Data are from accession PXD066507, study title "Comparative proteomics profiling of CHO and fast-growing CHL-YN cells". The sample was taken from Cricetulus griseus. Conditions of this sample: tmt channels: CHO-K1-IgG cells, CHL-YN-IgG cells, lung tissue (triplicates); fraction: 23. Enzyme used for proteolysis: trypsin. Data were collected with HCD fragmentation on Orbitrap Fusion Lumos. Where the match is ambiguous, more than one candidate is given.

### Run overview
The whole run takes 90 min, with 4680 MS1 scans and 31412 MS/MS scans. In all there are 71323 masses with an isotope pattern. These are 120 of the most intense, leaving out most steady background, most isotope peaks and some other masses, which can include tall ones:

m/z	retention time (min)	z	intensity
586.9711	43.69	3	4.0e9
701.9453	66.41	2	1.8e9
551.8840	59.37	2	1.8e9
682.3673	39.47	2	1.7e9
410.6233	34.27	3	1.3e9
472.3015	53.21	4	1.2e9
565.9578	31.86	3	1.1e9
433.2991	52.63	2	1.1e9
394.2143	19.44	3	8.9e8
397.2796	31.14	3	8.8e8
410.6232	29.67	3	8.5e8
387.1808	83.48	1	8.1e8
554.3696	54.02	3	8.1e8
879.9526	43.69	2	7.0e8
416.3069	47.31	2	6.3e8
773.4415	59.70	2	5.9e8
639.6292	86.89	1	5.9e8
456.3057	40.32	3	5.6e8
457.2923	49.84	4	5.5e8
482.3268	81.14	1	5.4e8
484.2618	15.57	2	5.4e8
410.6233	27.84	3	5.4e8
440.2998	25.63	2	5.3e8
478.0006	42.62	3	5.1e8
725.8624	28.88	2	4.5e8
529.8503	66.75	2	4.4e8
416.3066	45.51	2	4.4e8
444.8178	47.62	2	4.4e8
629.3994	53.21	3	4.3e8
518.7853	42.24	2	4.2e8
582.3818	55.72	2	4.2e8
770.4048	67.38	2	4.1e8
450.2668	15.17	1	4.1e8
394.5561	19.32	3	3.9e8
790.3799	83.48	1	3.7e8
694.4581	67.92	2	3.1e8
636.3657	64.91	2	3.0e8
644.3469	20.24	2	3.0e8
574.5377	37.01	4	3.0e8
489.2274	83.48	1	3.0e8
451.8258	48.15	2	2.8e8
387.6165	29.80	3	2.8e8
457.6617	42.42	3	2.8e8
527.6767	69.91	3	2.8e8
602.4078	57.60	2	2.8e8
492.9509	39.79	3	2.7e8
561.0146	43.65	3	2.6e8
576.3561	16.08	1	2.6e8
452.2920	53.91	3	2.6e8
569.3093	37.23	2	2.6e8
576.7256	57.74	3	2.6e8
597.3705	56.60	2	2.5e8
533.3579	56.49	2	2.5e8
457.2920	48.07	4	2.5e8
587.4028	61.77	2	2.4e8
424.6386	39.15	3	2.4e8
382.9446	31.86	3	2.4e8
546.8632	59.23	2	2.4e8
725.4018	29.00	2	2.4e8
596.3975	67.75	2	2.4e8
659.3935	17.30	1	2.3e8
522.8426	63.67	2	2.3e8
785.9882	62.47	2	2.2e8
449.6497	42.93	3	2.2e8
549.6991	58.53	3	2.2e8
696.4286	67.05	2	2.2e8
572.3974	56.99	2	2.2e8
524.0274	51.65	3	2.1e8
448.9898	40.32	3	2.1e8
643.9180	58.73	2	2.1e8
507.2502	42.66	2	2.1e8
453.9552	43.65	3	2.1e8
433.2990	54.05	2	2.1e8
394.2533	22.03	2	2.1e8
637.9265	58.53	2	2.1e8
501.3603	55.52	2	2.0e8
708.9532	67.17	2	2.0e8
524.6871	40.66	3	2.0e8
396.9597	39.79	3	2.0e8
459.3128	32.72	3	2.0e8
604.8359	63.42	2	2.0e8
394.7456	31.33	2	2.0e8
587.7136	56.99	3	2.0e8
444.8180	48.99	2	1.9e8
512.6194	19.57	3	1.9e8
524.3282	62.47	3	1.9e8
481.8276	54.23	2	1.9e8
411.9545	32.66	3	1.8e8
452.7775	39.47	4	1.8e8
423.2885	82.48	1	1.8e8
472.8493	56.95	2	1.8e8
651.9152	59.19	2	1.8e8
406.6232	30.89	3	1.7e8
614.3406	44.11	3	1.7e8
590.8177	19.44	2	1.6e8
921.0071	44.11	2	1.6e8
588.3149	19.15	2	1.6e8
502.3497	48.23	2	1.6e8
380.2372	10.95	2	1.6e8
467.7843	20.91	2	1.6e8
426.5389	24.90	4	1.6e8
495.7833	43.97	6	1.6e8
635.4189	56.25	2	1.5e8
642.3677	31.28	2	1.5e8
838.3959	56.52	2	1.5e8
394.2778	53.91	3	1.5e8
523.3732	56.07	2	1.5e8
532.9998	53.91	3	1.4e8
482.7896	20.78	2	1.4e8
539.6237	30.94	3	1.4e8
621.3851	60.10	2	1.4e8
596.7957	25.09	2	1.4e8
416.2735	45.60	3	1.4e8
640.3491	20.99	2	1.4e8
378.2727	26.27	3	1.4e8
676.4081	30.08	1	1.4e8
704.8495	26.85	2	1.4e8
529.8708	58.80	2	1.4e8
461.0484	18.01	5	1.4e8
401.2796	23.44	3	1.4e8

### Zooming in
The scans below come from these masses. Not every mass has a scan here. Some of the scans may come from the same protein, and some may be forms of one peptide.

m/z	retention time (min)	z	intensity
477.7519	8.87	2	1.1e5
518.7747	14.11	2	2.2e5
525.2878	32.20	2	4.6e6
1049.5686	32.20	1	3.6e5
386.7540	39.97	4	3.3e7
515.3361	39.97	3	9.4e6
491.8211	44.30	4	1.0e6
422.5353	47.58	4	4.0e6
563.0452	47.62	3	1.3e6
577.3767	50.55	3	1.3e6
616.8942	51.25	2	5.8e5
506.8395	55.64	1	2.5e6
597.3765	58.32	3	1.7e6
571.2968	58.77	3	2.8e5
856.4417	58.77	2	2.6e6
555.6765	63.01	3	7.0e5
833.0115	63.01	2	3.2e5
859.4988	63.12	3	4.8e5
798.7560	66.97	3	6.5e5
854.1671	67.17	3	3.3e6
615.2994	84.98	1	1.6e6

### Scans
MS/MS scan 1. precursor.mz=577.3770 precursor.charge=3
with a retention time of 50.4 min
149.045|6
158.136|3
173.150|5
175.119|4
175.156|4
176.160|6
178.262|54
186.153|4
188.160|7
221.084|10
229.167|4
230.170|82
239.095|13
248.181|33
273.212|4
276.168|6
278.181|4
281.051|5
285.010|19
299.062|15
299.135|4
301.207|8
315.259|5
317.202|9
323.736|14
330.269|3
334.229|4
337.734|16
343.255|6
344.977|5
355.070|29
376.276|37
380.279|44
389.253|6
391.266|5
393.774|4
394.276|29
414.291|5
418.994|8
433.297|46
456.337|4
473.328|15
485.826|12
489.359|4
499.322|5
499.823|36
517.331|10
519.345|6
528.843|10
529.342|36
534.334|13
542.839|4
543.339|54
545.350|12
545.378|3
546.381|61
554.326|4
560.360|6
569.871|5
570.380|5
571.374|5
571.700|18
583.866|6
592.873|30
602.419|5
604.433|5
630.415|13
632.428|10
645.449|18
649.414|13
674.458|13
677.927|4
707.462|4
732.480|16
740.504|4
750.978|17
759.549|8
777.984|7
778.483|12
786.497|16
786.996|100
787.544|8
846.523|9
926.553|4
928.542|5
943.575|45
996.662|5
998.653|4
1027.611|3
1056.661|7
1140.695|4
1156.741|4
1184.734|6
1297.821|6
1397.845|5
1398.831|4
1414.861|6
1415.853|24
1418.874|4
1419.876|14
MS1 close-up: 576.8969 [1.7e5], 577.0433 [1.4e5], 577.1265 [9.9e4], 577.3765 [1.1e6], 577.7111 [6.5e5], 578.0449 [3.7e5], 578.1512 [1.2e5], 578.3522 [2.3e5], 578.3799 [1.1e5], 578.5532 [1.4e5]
Peak assignments: y1 +K[TMT6plex] (376.276), y2 +G (433.297), y3 +L (546.381), y4 +V (645.449), y5 +S (732.480), y6 +N (846.523), y7 +P (943.575), y8 +L (1056.661), y9²⁺ +K[TMT6plex] (707.462), b1 +[TMT6plex]-S (317.202), b2 +K[TMT6plex] (674.458), b2²⁺ (337.734), b3 +L (787.544), b3²⁺ (394.276), b5²⁺ +PN (499.823), b6²⁺ +S (543.339), b7 +V (1184.734), b7²⁺ (592.873), b8 +L (1297.821), b8²⁺ (649.414), b9²⁺ +G (677.927), y7-NH3 (926.553), b6-H2O²⁺ (534.334), b7-H2O²⁺ (583.866), a3 (759.549), a7 (1156.741), prec-H2O³⁺ (571.374), prec-NH3³⁺ (571.700), internal-PNS (299.135), whole tag (230.170)
Suggested sequence: [TMT6plex]-SK[TMT6plex]LPNSVLGK[TMT6plex]
Match probability: 99%
Protein: EH domain-containing protein 4 (I79_003809, G3H0Y9)

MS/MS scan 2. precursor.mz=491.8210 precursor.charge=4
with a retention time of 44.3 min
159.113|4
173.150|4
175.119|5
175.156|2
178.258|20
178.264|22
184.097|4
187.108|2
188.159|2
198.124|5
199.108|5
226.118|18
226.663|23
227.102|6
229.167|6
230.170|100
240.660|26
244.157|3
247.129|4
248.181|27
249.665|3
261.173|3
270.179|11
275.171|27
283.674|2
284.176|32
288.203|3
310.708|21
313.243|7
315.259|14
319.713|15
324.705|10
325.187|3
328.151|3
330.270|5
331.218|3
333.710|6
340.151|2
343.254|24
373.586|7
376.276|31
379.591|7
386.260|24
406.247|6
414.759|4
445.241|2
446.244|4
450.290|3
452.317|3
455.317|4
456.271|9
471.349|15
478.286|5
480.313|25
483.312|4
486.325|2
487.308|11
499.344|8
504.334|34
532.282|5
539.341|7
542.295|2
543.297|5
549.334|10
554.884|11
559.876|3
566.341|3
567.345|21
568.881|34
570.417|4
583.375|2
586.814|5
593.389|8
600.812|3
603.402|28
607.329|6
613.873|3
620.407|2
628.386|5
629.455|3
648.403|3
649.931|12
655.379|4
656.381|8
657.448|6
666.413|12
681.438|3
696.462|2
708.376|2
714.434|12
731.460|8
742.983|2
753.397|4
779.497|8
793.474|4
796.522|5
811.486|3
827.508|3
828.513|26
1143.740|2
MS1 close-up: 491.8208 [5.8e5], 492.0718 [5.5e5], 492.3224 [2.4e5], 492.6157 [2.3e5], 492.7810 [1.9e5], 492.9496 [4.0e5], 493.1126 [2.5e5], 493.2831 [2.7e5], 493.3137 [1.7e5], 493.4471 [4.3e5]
Peak assignments: y1 +K[TMT6plex] (376.276), y2 +Q (504.334), y3 +V (603.402), y4 +Q (731.460), y5 +P (828.513), y5²⁺ (414.759), y6²⁺ +K[TMT6plex] (593.389), y7²⁺ +L (649.931), y9²⁺ +SV (742.983), b1 +[TMT6plex]-L (343.254), b2 +H (480.313), b2²⁺ (240.660), b3 +S (567.345), b3²⁺ (284.176), b4 +V (666.413), b4²⁺ (333.710), b5 +L (779.497), b6²⁺ +K[TMT6plex] (568.881), b6³⁺ (379.591), b8²⁺ +PQ (681.438), y2-H2O (486.325), y2-NH3 (487.308), y2-NH3²⁺ (244.157), y4-NH3 (714.434), y5-NH3 (811.486), y5-NH3²⁺ (406.247), b3-H2O (549.334), b3-H2O²⁺ (275.171), b4-H2O (648.403), b4-H2O²⁺ (324.705), b6-H2O²⁺ (559.876), a1 (315.259), a2 (452.317), internal-SV-CO (159.113), internal-SV (187.108), internal-PQ-CO (198.124), internal-PQ (226.118), internal-PQV (325.187), internal-K[TMT6plex]P (455.317), internal-LK[TMT6plex] (471.349), internal-VLK[TMT6plex] (570.417), internal-K[TMT6plex]PQ (583.375), internal-SVLK[TMT6plex] (657.448), internal-LK[TMT6plex]PQ (696.462), whole tag (230.170)
Suggested sequence: [TMT6plex]-LHSVLK[TMT6plex]PQVQK[TMT6plex]
Match probability: 99%
Protein: Synaptojanin-1 (Synj1, A0A8C2LUM9)

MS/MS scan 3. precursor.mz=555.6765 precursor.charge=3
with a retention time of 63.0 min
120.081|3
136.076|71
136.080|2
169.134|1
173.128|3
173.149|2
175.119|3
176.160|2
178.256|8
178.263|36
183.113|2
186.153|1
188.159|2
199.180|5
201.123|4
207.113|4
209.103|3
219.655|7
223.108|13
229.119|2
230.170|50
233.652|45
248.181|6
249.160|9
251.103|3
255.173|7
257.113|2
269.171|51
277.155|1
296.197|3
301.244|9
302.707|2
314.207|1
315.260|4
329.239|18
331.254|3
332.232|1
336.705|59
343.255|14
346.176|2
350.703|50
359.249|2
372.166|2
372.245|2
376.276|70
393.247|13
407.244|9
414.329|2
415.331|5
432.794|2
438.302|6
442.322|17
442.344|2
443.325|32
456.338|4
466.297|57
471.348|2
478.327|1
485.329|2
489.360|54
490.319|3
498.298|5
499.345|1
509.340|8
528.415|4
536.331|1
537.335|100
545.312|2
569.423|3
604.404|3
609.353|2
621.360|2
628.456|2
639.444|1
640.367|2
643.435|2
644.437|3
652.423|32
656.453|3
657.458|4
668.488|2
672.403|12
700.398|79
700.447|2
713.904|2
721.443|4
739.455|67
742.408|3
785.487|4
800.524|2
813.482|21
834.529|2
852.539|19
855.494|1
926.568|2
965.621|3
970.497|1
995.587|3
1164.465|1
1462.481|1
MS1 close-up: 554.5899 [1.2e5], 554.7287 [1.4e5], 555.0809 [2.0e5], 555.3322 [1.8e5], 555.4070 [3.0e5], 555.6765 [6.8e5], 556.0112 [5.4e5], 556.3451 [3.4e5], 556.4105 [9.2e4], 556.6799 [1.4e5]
Peak assignments: y1 +K[TMT6plex] (376.276), y2 +L (489.360), y3 +Y (652.423), y4 +S (739.455), y5 +I (852.539), y6 +I (965.621), b1 +[TMT6plex]-V (329.239), b2 +H (466.297), b2²⁺ (233.652), b3 +A (537.335), b3²⁺ (269.171), b4 +Y (700.398), b4²⁺ (350.703), b5 +I (813.482), b5²⁺ (407.244), b6 +I (926.568), y1-NH3 (359.249), y2-H2O (471.348), y4-H2O (721.443), y5-H2O (834.529), b7-H2O (995.587), b7-H2O²⁺ (498.298), a1 (301.244), a2 (438.302), a3 (509.340), a4 (672.403), a5 (785.487), internal-IS-CO (173.128), internal-IS-H2O (183.113), internal-IS (201.123), internal-HA (209.103), internal-SY-CO (223.108), internal-YI-CO (249.160), internal-SY (251.103), internal-YI (277.155), internal-IIS-H2O (296.197), internal-IIS (314.207), internal-HAY (372.166), Y immonium (136.076), whole tag (230.170)
Suggested sequence: [TMT6plex]-VHAYIISYLK[TMT6plex]
Match probability: 99%
Protein: EH domain-containing protein 4 (I79_003809, G3H0Y9)

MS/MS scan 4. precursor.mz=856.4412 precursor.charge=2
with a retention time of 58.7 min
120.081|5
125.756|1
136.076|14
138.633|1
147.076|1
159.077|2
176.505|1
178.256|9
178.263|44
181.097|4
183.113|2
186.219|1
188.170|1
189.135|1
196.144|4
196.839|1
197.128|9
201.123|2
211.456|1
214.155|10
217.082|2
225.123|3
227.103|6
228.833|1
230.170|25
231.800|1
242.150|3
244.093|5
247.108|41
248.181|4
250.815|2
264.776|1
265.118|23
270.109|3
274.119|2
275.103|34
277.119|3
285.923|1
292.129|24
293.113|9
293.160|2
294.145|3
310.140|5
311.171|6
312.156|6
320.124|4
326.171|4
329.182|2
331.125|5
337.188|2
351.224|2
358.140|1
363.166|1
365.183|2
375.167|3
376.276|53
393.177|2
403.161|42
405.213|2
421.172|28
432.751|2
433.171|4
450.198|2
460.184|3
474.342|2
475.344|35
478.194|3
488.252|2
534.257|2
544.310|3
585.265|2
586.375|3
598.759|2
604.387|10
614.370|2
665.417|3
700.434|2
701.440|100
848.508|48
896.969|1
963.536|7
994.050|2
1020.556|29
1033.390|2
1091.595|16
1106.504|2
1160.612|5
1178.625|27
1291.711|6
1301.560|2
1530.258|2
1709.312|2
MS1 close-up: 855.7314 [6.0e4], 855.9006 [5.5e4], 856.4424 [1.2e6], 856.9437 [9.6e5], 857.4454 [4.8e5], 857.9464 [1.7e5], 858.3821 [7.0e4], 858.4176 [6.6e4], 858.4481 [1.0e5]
Peak assignments: y1 +K[TMT6plex] (376.276), y2 +V (475.344), y3 +E (604.387), y4 +P (701.440), y5 +F (848.508), y6 +D (963.536), y7 +G (1020.556), y8 +A (1091.595), y9 +S (1178.625), y10 +I (1291.711), b2 +EY (293.113), b3 +Q (421.172), b4 +I (534.257), y3-H2O (586.375), y9-H2O (1160.612), b2-H2O (275.103), b3-H2O (403.161), a2 (265.118), a3 (393.177), internal-SA (159.077), internal-IS-H2O (183.113), internal-IS (201.123), internal-QI-CO (214.155), internal-PE (227.103), internal-QI (242.150), internal-AGD (244.093), internal-YQ (292.129), internal-QIS-H2O (311.171), internal-GDF (320.124), internal-PEV (326.171), internal-QIS (329.182), internal-SAGD (331.125), internal-YQI (405.213), F immonium (120.081), Y immonium (136.076), whole tag (230.170)
Suggested sequence: EYQISAGDFPEVK[TMT6plex]
Match probability: 99%
Protein: EH domain-containing protein 4 (I79_003809, G3H0Y9)

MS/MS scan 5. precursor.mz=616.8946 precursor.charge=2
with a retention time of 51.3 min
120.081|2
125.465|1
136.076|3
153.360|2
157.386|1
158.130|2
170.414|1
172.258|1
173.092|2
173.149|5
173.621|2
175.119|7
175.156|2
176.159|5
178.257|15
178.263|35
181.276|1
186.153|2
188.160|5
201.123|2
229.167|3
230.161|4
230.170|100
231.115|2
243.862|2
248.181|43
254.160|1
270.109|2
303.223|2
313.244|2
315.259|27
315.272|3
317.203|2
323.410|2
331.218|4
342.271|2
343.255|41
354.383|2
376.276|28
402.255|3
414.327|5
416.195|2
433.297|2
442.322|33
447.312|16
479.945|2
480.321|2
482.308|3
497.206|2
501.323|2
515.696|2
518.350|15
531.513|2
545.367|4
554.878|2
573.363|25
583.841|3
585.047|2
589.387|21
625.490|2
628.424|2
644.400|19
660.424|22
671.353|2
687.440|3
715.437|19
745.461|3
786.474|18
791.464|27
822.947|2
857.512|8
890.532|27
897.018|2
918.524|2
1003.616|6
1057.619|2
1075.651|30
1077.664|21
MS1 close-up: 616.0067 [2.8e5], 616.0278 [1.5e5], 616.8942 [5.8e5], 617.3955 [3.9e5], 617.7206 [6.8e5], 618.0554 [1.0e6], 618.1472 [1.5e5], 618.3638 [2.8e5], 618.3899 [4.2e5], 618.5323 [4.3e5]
Peak assignments: y1 +K[TMT6plex] (376.276), y2 +A (447.312), y3 +A (518.350), y4 +A (589.387), y5 +A (660.424), y6 +M (791.464), y7 +V (890.532), b1 +[TMT6plex]-I (343.255), b2 +V (442.322), b3 +M (573.363), b4 +A (644.400), b5 +A (715.437), b6 +A (786.474), b7 +A (857.512), y3-NH3 (501.323), a1 (315.259), a2 (414.327), a3 (545.367), a5 (687.440), internal-VM (231.115), whole tag (230.170)
Suggested sequence: [TMT6plex]-IVMAAAAK[TMT6plex]
Match probability: 99%
Protein: Aldehyde dehydrogenase (LOC100755596, A0A3L7HYW0)

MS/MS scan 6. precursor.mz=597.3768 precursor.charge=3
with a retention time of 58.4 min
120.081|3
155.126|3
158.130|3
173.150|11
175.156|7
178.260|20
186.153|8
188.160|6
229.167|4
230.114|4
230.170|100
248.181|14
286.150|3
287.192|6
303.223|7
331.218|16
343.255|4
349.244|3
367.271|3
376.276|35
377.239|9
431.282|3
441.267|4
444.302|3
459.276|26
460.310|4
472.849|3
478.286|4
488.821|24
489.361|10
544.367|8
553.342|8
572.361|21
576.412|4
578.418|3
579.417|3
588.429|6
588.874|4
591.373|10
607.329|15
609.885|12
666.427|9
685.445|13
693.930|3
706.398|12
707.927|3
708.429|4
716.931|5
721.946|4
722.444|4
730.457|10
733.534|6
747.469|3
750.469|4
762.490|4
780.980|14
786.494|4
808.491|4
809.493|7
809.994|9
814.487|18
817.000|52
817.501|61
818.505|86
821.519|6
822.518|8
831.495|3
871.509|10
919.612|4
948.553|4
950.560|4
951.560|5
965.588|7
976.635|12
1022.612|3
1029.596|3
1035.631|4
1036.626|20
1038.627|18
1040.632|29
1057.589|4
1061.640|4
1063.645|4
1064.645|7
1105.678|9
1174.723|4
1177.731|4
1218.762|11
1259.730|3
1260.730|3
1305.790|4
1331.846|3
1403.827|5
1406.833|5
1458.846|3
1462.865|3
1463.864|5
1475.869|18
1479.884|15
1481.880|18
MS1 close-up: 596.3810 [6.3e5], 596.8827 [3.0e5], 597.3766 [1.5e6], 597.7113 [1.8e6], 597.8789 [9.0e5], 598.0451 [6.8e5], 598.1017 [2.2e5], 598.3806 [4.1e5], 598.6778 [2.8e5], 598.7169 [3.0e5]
Peak assignments: y1 +K[TMT6plex] (376.276), y2 +K[TMT6plex] (733.534), y2²⁺ (367.271), y3 +W (919.612), y3²⁺ (460.310), y4 +G (976.635), y4²⁺ (488.821), y5 +E (1105.678), y5²⁺ (553.342), y6 +L (1218.762), y6²⁺ (609.885), y7 +I (1331.846), y7²⁺ (666.427), y8²⁺ +Q (730.457), b1 +[TMT6plex]-T (331.218), b2 +Q (459.276), b3 +I (572.361), b4 +L (685.445), b5 +E (814.487), b6 +G (871.509), b7 +W (1057.589), b8²⁺ +K[TMT6plex] (707.927), y8-NH3²⁺ (721.946), b2-H2O (441.267), a1 (303.223), a2 (431.282), a3 (544.367), a5 (786.494), a7 (1029.596), prec-H2O³⁺ (591.373), whole tag (230.170), b8²⁺ isotope (708.429), y8-NH3²⁺ isotope (722.444)
Suggested sequence: [TMT6plex]-TQILEGWK[TMT6plex]K[TMT6plex]
Match probability: 99%
Protein: NAD(P)H dehydrogenase [quinone] 1 (Nqo1, G3I015)

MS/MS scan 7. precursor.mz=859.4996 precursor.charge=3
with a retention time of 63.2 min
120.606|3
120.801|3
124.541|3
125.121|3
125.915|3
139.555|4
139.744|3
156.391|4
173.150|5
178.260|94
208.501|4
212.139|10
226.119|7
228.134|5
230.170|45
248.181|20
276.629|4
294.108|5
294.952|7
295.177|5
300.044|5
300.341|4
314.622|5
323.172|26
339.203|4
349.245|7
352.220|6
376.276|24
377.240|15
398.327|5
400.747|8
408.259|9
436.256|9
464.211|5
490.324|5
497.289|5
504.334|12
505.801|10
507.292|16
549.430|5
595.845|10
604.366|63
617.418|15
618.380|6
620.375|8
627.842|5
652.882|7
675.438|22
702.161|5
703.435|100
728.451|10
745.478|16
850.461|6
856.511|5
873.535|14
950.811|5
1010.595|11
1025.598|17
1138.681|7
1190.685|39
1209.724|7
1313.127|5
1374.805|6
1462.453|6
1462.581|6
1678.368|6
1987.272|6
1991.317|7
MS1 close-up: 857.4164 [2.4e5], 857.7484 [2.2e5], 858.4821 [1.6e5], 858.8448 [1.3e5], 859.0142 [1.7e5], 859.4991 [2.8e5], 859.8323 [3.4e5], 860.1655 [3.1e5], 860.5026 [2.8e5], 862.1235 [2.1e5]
Peak assignments: y1 +K[TMT6plex] (376.276), y2 +Q (504.334), y3 +L (617.418), y4 +Q (745.478), y5 +Q (873.535), y6 +H (1010.595), y6²⁺ (505.801), y8²⁺ +PM[Oxidation] (627.842), b1 +[TMT6plex]-F (377.240), b2 +I (490.324), b3 +N (604.366), b4 +V (703.435), b7 +PPQ (1025.598), b8 +I (1138.681), b9 +A (1209.724), y4-NH3 (728.451), y5-NH3 (856.511), y6-NH3²⁺ (497.289), y8-CH4SO (1190.685), y8-CH4SO²⁺ (595.845), y10-CH4SO (1374.805), a1 (349.245), a4 (675.438), internal-PQ (226.119), internal-IN (228.134), internal-PPQ (323.172), internal-PQI (339.203), internal-PPQI (436.256), internal-PPQIA (507.292), internal-PPQIAL (620.375), whole tag (230.170)
Suggested sequence: [TMT6plex]-FINVPPQIALPM[Oxidation]HQQLQK[TMT6plex]
Match probability: 99%
Protein: BRCA2 and CDKN1A-interacting protein (Bccip, G3IGN7)

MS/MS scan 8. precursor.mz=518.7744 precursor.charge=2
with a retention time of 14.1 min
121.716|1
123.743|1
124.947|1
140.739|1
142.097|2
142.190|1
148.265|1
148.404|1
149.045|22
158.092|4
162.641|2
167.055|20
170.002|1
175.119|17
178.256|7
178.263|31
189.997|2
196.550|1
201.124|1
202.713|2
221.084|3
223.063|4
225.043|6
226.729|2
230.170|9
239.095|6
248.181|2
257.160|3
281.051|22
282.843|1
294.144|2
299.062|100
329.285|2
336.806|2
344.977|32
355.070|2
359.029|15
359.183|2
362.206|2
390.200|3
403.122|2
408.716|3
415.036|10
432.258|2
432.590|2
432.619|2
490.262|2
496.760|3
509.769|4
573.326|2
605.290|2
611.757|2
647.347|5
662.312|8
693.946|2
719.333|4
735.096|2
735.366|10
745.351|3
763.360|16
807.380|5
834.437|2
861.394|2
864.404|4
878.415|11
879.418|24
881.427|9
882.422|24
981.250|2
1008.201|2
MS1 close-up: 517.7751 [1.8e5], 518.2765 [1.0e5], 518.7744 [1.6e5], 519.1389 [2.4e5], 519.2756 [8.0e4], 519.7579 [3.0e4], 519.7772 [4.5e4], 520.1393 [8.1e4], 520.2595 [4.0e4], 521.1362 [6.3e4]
Peak assignments: y1 +R (175.119), y4 +GTV (432.258), y6 +QS (647.347), b1 +[TMT6plex]-C[Carbamidomethyl] (390.200), b3 +QS (605.290), b4 +G (662.312), b5 +T (763.360), y1-NH3 (158.092), y2-NH3 (257.160), b5-H2O (745.351), a1 (362.206), a2 (490.262), a5 (735.366), prec-H2O²⁺ (509.769), whole tag (230.170)
Suggested sequence: [TMT6plex]-C[Carbamidomethyl]QSGTVR
Match probability: 90%
Protein: Synaptojanin-1 (Synj1, A0A8C2LUM9)

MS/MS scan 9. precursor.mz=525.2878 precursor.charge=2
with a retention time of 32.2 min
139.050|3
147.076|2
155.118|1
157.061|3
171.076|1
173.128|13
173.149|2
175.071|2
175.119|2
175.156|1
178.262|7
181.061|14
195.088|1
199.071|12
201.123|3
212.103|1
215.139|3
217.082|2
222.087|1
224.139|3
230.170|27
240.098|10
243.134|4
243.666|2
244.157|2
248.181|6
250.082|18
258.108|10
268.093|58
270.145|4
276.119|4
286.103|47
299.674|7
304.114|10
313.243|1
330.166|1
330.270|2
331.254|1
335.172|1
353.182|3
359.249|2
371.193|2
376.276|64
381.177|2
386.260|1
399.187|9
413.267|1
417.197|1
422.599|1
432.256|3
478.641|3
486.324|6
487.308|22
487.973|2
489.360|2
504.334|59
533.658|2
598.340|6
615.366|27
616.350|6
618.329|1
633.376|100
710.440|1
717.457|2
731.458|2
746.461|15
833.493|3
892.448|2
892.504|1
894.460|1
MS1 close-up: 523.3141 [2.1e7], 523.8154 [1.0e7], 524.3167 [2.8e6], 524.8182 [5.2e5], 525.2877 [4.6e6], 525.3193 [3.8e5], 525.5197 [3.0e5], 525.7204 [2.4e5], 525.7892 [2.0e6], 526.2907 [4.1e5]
Peak assignments: y1 +K[TMT6plex] (376.276), y2 +Q (504.334), y3 +E (633.376), y4 +I (746.461), y5 +S (833.493), b2 +[Acetyl]-SS (217.082), b3 +S (304.114), b4 +I (417.197), y1-NH3 (359.249), y2-H2O (486.324), y2-NH3 (487.308), y3-H2O (615.366), y3-NH3 (616.350), b2-H2O (199.071), b3-H2O (286.103), b4-H2O (399.187), a3 (276.119), internal-SS-CO (147.076), internal-SS-H2O (157.061), internal-SI-CO (173.128), internal-SS (175.071), internal-SI (201.123), internal-IE-CO (215.139), internal-EQ-H2O (240.098), internal-IE (243.134), internal-EQ (258.108), internal-SIE (330.166), internal-IEQ-H2O (353.182), internal-IEQ (371.193), whole tag (230.170)
Suggested sequence: [Acetyl]-SSSIEQK[TMT6plex]
Match probability: 99%
Protein: PHD finger protein 6 (Phf6, G3HGI3)

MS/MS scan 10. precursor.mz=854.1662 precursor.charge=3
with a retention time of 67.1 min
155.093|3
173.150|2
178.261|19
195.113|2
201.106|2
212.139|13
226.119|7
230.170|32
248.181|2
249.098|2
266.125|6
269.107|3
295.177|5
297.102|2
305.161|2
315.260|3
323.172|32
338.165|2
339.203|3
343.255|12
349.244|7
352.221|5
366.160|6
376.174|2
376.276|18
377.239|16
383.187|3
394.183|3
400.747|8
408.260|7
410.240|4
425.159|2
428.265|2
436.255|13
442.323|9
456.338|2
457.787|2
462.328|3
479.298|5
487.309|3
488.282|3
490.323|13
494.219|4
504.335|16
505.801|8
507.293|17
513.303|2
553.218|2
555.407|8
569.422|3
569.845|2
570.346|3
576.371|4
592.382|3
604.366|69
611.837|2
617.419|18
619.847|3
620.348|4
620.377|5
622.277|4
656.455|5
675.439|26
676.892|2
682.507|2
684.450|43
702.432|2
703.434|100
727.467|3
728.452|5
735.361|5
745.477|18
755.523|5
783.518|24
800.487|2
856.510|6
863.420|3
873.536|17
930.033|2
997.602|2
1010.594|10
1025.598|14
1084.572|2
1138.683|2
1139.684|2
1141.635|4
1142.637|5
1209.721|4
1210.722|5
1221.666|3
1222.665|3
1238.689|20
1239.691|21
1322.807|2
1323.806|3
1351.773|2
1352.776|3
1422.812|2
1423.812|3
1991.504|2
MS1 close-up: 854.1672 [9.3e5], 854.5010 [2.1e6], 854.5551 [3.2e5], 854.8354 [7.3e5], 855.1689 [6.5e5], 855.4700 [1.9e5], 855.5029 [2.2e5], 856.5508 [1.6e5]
Compared with scan 7, this peptide measures about 16.00 Da lighter. Shared peaks include that scan's b9, y1, y2, y3, y4, y5, y6 and y6²⁺. Shifted by that mass, divided by the ion's charge: scan 7's y8²⁺ to 619.847.
Peak assignments: y1 +K[TMT6plex] (376.276), y2 +Q (504.335), y3 +L (617.419), y4 +Q (745.477), y5 +Q (873.536), y6 +H (1010.594), y6²⁺ (505.801), y7 +M (1141.635), y8 +P (1238.689), y8²⁺ (619.847), y9 +L (1351.773), y10 +A (1422.812), b1 +[TMT6plex]-F (377.239), b2 +I (490.323), b3 +N (604.366), b4 +V (703.434), b5 +P (800.487), b7 +PQ (1025.598), b8 +I (1138.683), b9 +A (1209.721), b10 +L (1322.807), y2-NH3 (487.309), y4-H2O (727.467), y4-NH3 (728.452), y5-NH3 (856.510), y8-NH3 (1221.666), a1 (349.244), a2 (462.328), a3 (576.371), a4 (675.439), a7 (997.602), internal-PP (195.113), internal-PQ (226.119), internal-HQ (266.125), internal-MH (269.107), internal-PPQ (323.172), internal-PQI (339.203), internal-PMH (366.160), internal-HQQ (394.183), internal-PQIA (410.240), internal-PPQI (436.255), internal-PMHQ (494.219), internal-PPQIA (507.293), internal-PPQIAL (620.377), internal-PMHQQ (622.277), internal-PMHQQL (735.361), whole tag (230.170), y8²⁺ isotope (620.348), b8 isotope (1139.684), y7 isotope (1142.637), b9 isotope (1210.722), y8-NH3 isotope (1222.665), y8 isotope (1239.691), y9 isotope (1352.776), y10 isotope (1423.812)
Suggested sequence: [TMT6plex]-FINVPPQIALPMHQQLQK[TMT6plex]
Match probability: 99%
Protein: BRCA2 and CDKN1A-interacting protein (Bccip, G3IGN7)

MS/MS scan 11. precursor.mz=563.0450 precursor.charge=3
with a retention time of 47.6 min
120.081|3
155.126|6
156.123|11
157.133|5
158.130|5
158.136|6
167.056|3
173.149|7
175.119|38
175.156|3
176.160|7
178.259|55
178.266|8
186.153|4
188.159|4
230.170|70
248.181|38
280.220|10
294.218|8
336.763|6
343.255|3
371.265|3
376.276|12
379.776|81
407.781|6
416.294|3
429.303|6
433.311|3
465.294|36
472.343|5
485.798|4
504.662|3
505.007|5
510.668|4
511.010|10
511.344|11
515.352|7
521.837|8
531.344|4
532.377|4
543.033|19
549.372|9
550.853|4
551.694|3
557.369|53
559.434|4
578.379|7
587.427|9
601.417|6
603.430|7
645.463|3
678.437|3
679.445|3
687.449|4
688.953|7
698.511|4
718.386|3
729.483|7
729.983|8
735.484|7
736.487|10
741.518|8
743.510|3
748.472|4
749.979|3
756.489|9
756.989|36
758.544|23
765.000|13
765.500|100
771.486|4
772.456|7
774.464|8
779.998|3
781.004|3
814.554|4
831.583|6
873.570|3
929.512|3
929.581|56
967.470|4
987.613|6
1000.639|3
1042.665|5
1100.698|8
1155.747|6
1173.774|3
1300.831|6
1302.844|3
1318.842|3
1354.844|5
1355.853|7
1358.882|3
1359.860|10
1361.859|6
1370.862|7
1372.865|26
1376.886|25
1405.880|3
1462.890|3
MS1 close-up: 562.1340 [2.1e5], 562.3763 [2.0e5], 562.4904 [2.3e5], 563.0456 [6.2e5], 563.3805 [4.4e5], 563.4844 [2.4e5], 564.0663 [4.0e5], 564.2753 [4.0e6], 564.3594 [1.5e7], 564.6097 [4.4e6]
Peak assignments: y1 +R (175.119), y2 +K[TMT6plex] (532.377), y3 +I (645.463), y4 +L (758.544), y4²⁺ (379.776), y5 +D (873.570), y6 +N (987.613), y7 +L (1100.698), y7²⁺ (550.853), b1 +[TMT6plex]-K[TMT6plex] (587.427), b1²⁺ (294.218), b3 +LN (814.554), b3²⁺ (407.781), b4 +D (929.581), b4²⁺ (465.294), b5 +L (1042.665), b5²⁺ (521.837), b6 +I (1155.747), b6²⁺ (578.379), y2-NH3 (515.352), y4-NH3 (741.518), y4-NH3²⁺ (371.265), y6-NH3²⁺ (485.798), a1 (559.434), prec-NH3³⁺ (557.369), whole tag (230.170)
Suggested sequence: [TMT6plex]-K[TMT6plex]LNDLIK[TMT6plex]R
Match probability: 99%
Protein: EH domain-containing protein 4 (I79_003809, G3H0Y9)

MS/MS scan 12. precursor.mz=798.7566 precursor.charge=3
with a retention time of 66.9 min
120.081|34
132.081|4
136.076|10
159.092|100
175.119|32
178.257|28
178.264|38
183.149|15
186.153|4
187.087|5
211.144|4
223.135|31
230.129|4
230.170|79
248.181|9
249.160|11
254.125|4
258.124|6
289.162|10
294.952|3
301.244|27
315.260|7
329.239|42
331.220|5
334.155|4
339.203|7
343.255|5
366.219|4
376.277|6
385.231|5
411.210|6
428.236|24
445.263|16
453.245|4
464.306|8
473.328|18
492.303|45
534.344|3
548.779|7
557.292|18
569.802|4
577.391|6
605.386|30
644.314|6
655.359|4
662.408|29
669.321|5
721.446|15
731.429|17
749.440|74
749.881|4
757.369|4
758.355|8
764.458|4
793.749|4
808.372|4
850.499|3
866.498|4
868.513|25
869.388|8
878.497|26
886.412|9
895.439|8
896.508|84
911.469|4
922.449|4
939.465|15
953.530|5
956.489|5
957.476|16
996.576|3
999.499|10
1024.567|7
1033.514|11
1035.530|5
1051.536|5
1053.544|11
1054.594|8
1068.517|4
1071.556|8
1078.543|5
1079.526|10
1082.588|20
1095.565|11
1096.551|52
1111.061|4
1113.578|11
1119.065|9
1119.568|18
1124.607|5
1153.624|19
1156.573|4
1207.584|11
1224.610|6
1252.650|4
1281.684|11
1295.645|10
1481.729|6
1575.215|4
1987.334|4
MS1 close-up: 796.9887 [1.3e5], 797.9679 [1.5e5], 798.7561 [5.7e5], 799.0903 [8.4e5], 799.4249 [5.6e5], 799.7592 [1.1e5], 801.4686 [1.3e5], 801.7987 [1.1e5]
Peak assignments: y1 +R (175.119), y2 +R (331.220), y3 +N (445.263), y3²⁺ (223.135), y9 (1113.578), y9²⁺ (557.292), y12²⁺ +WAQ (749.881), y15²⁺ +GSF (895.439), y17²⁺ +YI (1033.514), b1 +[TMT6plex]-V (329.239), b2 +Y (492.303), b3 +I (605.386), b4 +G (662.408), b5 +S (749.440), b6 +F (896.508), b7 +W (1082.588), b8 +A (1153.624), b9 +Q (1281.684), y3-NH3 (428.236), y5-NH3 (644.314), y6-H2O (757.369), y6-NH3 (758.355), y7-NH3 (886.412), y8-NH3 (999.499), y9-H2O (1095.565), y9-NH3 (1096.551), y9-NH3²⁺ (548.779), y10-NH3 (1224.610), y11-NH3 (1295.645), y12-NH3 (1481.729), b5-H2O (731.429), b6-H2O (878.497), a1 (301.244), a2 (464.306), a3 (577.391), a5 (721.446), a6 (868.513), a7 (1054.594), internal-PL-CO (183.149), internal-PL (211.144), internal-WA-CO (230.129), internal-WA (258.124), internal-FW (334.155), internal-QPL (339.203), internal-PLQN (453.245), internal-PLQNTD (669.321), F immonium (120.081), Y immonium (136.076), W immonium (159.092), whole tag (230.170)
Suggested sequence: [TMT6plex]-VYIGSFWAQPLQNTDNRR
Match probability: 99%
Protein: EH domain-containing protein 4 (I79_003809, G3H0Y9)

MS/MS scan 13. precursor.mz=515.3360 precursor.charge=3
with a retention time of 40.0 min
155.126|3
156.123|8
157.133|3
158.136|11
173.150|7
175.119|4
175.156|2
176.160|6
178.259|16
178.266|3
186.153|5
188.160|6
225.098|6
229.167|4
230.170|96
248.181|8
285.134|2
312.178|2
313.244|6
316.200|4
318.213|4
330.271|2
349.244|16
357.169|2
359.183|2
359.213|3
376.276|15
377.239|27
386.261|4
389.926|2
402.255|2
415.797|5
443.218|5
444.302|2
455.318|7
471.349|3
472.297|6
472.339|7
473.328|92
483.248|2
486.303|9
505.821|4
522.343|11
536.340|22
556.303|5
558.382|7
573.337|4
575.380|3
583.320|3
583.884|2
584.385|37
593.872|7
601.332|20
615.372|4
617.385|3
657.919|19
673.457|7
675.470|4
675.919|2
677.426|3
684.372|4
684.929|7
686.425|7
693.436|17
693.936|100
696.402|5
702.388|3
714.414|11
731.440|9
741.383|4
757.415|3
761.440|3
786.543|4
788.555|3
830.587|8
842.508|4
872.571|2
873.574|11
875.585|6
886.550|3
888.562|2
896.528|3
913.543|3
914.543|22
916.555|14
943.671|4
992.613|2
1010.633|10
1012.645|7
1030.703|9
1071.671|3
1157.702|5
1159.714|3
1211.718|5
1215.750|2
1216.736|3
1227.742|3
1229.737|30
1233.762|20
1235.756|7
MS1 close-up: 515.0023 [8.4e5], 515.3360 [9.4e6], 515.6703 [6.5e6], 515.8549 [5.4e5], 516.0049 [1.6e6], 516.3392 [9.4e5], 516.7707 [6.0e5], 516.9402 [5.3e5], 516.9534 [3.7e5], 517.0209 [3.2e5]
Peak assignments: y1 +K[TMT6plex] (376.276), y2 +P (473.328), y3 +K[TMT6plex] (830.587), y3²⁺ (415.797), y4 +L (943.671), y4²⁺ (472.339), y5 +S (1030.703), y6²⁺ +H (584.385), y6³⁺ (389.926), b1 +[TMT6plex]-F (377.239), b3 +HS (601.332), b4 +L (714.414), b5 +K[TMT6plex] (1071.671), b5²⁺ (536.340), y2-H2O (455.318), y6-H2O²⁺ (575.380), b3-H2O (583.320), b4-H2O (696.402), a1 (349.244), a2 (486.303), a3 (573.337), internal-SLK[TMT6plex] (558.382), whole tag (230.170)
Suggested sequence: [TMT6plex]-FHSLK[TMT6plex]PK[TMT6plex]
Match probability: 99%
Protein: EH domain-containing protein 4 (I79_003809, G3H0Y9)
Probably mixed in: [TMT6plex]-EIETTGQIMHR, 3+, precursor 515.27. Ions: y1 (175.119), y2 (312.178), y3 (443.218), b2 (472.297), y4 (556.303), b4 (702.388), y6 (741.383)

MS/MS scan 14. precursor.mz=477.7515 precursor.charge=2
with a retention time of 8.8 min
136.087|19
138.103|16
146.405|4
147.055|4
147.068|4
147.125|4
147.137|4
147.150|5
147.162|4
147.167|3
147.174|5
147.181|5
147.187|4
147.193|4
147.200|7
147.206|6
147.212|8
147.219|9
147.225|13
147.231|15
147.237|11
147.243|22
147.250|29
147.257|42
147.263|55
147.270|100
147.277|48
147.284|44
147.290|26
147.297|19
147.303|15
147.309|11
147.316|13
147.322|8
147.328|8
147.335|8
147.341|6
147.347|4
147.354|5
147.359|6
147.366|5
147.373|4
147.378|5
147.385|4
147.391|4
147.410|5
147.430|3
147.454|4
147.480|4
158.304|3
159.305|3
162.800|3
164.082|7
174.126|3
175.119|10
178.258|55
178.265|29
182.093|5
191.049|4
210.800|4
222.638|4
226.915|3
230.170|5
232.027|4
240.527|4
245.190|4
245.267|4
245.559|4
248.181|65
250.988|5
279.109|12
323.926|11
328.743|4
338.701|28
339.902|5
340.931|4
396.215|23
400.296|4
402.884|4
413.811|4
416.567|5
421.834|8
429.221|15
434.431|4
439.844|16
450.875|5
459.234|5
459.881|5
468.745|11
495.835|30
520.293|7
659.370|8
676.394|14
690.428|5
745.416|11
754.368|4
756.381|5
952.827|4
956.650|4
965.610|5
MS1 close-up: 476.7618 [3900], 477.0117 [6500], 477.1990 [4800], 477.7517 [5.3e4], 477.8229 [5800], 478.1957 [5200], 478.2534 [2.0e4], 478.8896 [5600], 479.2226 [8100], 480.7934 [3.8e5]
Peak assignments: none made
Suggested sequence: no confident match

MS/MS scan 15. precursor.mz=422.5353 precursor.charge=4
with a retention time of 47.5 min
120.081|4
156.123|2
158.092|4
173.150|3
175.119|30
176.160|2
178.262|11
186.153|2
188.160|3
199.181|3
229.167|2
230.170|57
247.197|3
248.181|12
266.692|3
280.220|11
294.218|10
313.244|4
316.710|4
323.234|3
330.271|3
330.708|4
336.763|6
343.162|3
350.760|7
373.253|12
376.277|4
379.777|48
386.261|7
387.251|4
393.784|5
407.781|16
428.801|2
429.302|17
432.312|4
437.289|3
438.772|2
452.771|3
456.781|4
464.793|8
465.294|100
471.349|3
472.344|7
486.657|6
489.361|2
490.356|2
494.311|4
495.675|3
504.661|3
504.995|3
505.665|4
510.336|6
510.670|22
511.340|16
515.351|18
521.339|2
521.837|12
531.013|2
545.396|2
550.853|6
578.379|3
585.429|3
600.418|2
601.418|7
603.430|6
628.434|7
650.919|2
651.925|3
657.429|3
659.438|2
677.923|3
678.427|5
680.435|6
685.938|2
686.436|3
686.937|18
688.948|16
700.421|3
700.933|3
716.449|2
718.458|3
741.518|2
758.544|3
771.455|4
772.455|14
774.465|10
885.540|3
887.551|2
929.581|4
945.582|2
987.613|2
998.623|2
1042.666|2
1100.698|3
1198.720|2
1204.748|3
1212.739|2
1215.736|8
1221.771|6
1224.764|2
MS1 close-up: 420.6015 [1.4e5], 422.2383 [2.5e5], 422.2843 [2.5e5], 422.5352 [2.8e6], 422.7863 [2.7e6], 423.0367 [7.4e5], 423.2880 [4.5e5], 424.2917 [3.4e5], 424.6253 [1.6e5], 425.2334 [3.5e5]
Same neutral mass as scan 11, in a different charge state and at about the same time. Shared peaks include scan 11's b5²⁺, b6²⁺, y1, y4, y4²⁺, y6, y7 and y7²⁺.
Peak assignments: y1 +R (175.119), y2²⁺ +K[TMT6plex] (266.692), y3²⁺ +I (323.234), y4 +L (758.544), y4²⁺ (379.777), y5²⁺ +D (437.289), y6 +N (987.613), y6²⁺ (494.311), y7 +L (1100.698), y7²⁺ (550.853), b1²⁺ +[TMT6plex]-K[TMT6plex] (294.218), b2²⁺ +L (350.760), b3²⁺ +N (407.781), b4 +D (929.581), b4²⁺ (465.294), b5 +L (1042.666), b5²⁺ (521.837), b6²⁺ +I (578.379), y1-NH3 (158.092), y2-NH3 (515.351), y3-NH3 (628.434), y4-NH3 (741.518), b4-NH3²⁺ (456.781), internal-LND (343.162), whole tag (230.170)
Suggested sequence: [TMT6plex]-K[TMT6plex]LNDLIK[TMT6plex]R
Match probability: 99%
Protein: EH domain-containing protein 4 (I79_003809, G3H0Y9)

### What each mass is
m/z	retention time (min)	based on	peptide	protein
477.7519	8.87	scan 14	no label	-
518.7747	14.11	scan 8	[TMT6plex]-C[Carbamidomethyl]QSGTVR	Synj1
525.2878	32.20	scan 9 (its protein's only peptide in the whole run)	[Acetyl]-SSSIEQK[TMT6plex]	Phf6 (rests on one peptide)
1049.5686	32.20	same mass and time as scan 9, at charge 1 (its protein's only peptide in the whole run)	[Acetyl]-SSSIEQK[TMT6plex]	Phf6 (rests on one peptide)
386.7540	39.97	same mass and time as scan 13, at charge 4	[TMT6plex]-FHSLK[TMT6plex]PK[TMT6plex]	EH domain-containing protein 4 (G3H0Y9)
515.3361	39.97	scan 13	[TMT6plex]-FHSLK[TMT6plex]PK[TMT6plex]	EH domain-containing protein 4 (G3H0Y9)
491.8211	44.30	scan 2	[TMT6plex]-LHSVLK[TMT6plex]PQVQK[TMT6plex]	Synj1
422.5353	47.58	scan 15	[TMT6plex]-K[TMT6plex]LNDLIK[TMT6plex]R	EH domain-containing protein 4 (G3H0Y9)
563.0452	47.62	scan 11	[TMT6plex]-K[TMT6plex]LNDLIK[TMT6plex]R	EH domain-containing protein 4 (G3H0Y9)
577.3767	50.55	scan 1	[TMT6plex]-SK[TMT6plex]LPNSVLGK[TMT6plex]	EH domain-containing protein 4 (G3H0Y9)
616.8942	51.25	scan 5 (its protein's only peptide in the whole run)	[TMT6plex]-IVMAAAAK[TMT6plex]	Aldehyde dehydrogenase (A0A3L7HYW0) (rests on one peptide)
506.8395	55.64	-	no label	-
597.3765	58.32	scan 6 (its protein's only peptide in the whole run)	[TMT6plex]-TQILEGWK[TMT6plex]K[TMT6plex]	Nqo1 (rests on one peptide)
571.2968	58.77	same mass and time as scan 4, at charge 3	EYQISAGDFPEVK[TMT6plex]	EH domain-containing protein 4 (G3H0Y9)
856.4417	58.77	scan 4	EYQISAGDFPEVK[TMT6plex]	EH domain-containing protein 4 (G3H0Y9)
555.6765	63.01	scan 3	[TMT6plex]-VHAYIISYLK[TMT6plex]	EH domain-containing protein 4 (G3H0Y9)
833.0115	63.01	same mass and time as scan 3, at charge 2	[TMT6plex]-VHAYIISYLK[TMT6plex]	EH domain-containing protein 4 (G3H0Y9)
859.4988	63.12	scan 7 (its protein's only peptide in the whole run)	[TMT6plex]-FINVPPQIALPM[Oxidation]HQQLQK[TMT6plex]	Bccip (rests on one peptide)
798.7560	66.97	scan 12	[TMT6plex]-VYIGSFWAQPLQNTDNRR	EH domain-containing protein 4 (G3H0Y9)
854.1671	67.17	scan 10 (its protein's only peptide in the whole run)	[TMT6plex]-FINVPPQIALPMHQQLQK[TMT6plex]	Bccip (rests on one peptide)
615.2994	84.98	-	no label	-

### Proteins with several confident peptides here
- Scans 1, 3, 4, 11, 12, 13 and 15: 6 peptides of EH domain-containing protein 4 (I79_003809, G3H0Y9). These scans cover residues 342-359, 383-390, 396-405, 435-447, 461-467 and 564-573 of its 628 residues.
- Scans 2 and 8: 2 peptides of Synaptojanin-1 (Synj1, A0A8C2LUM9). These scans cover residues 386-396 and 413-419 of its 1599 residues.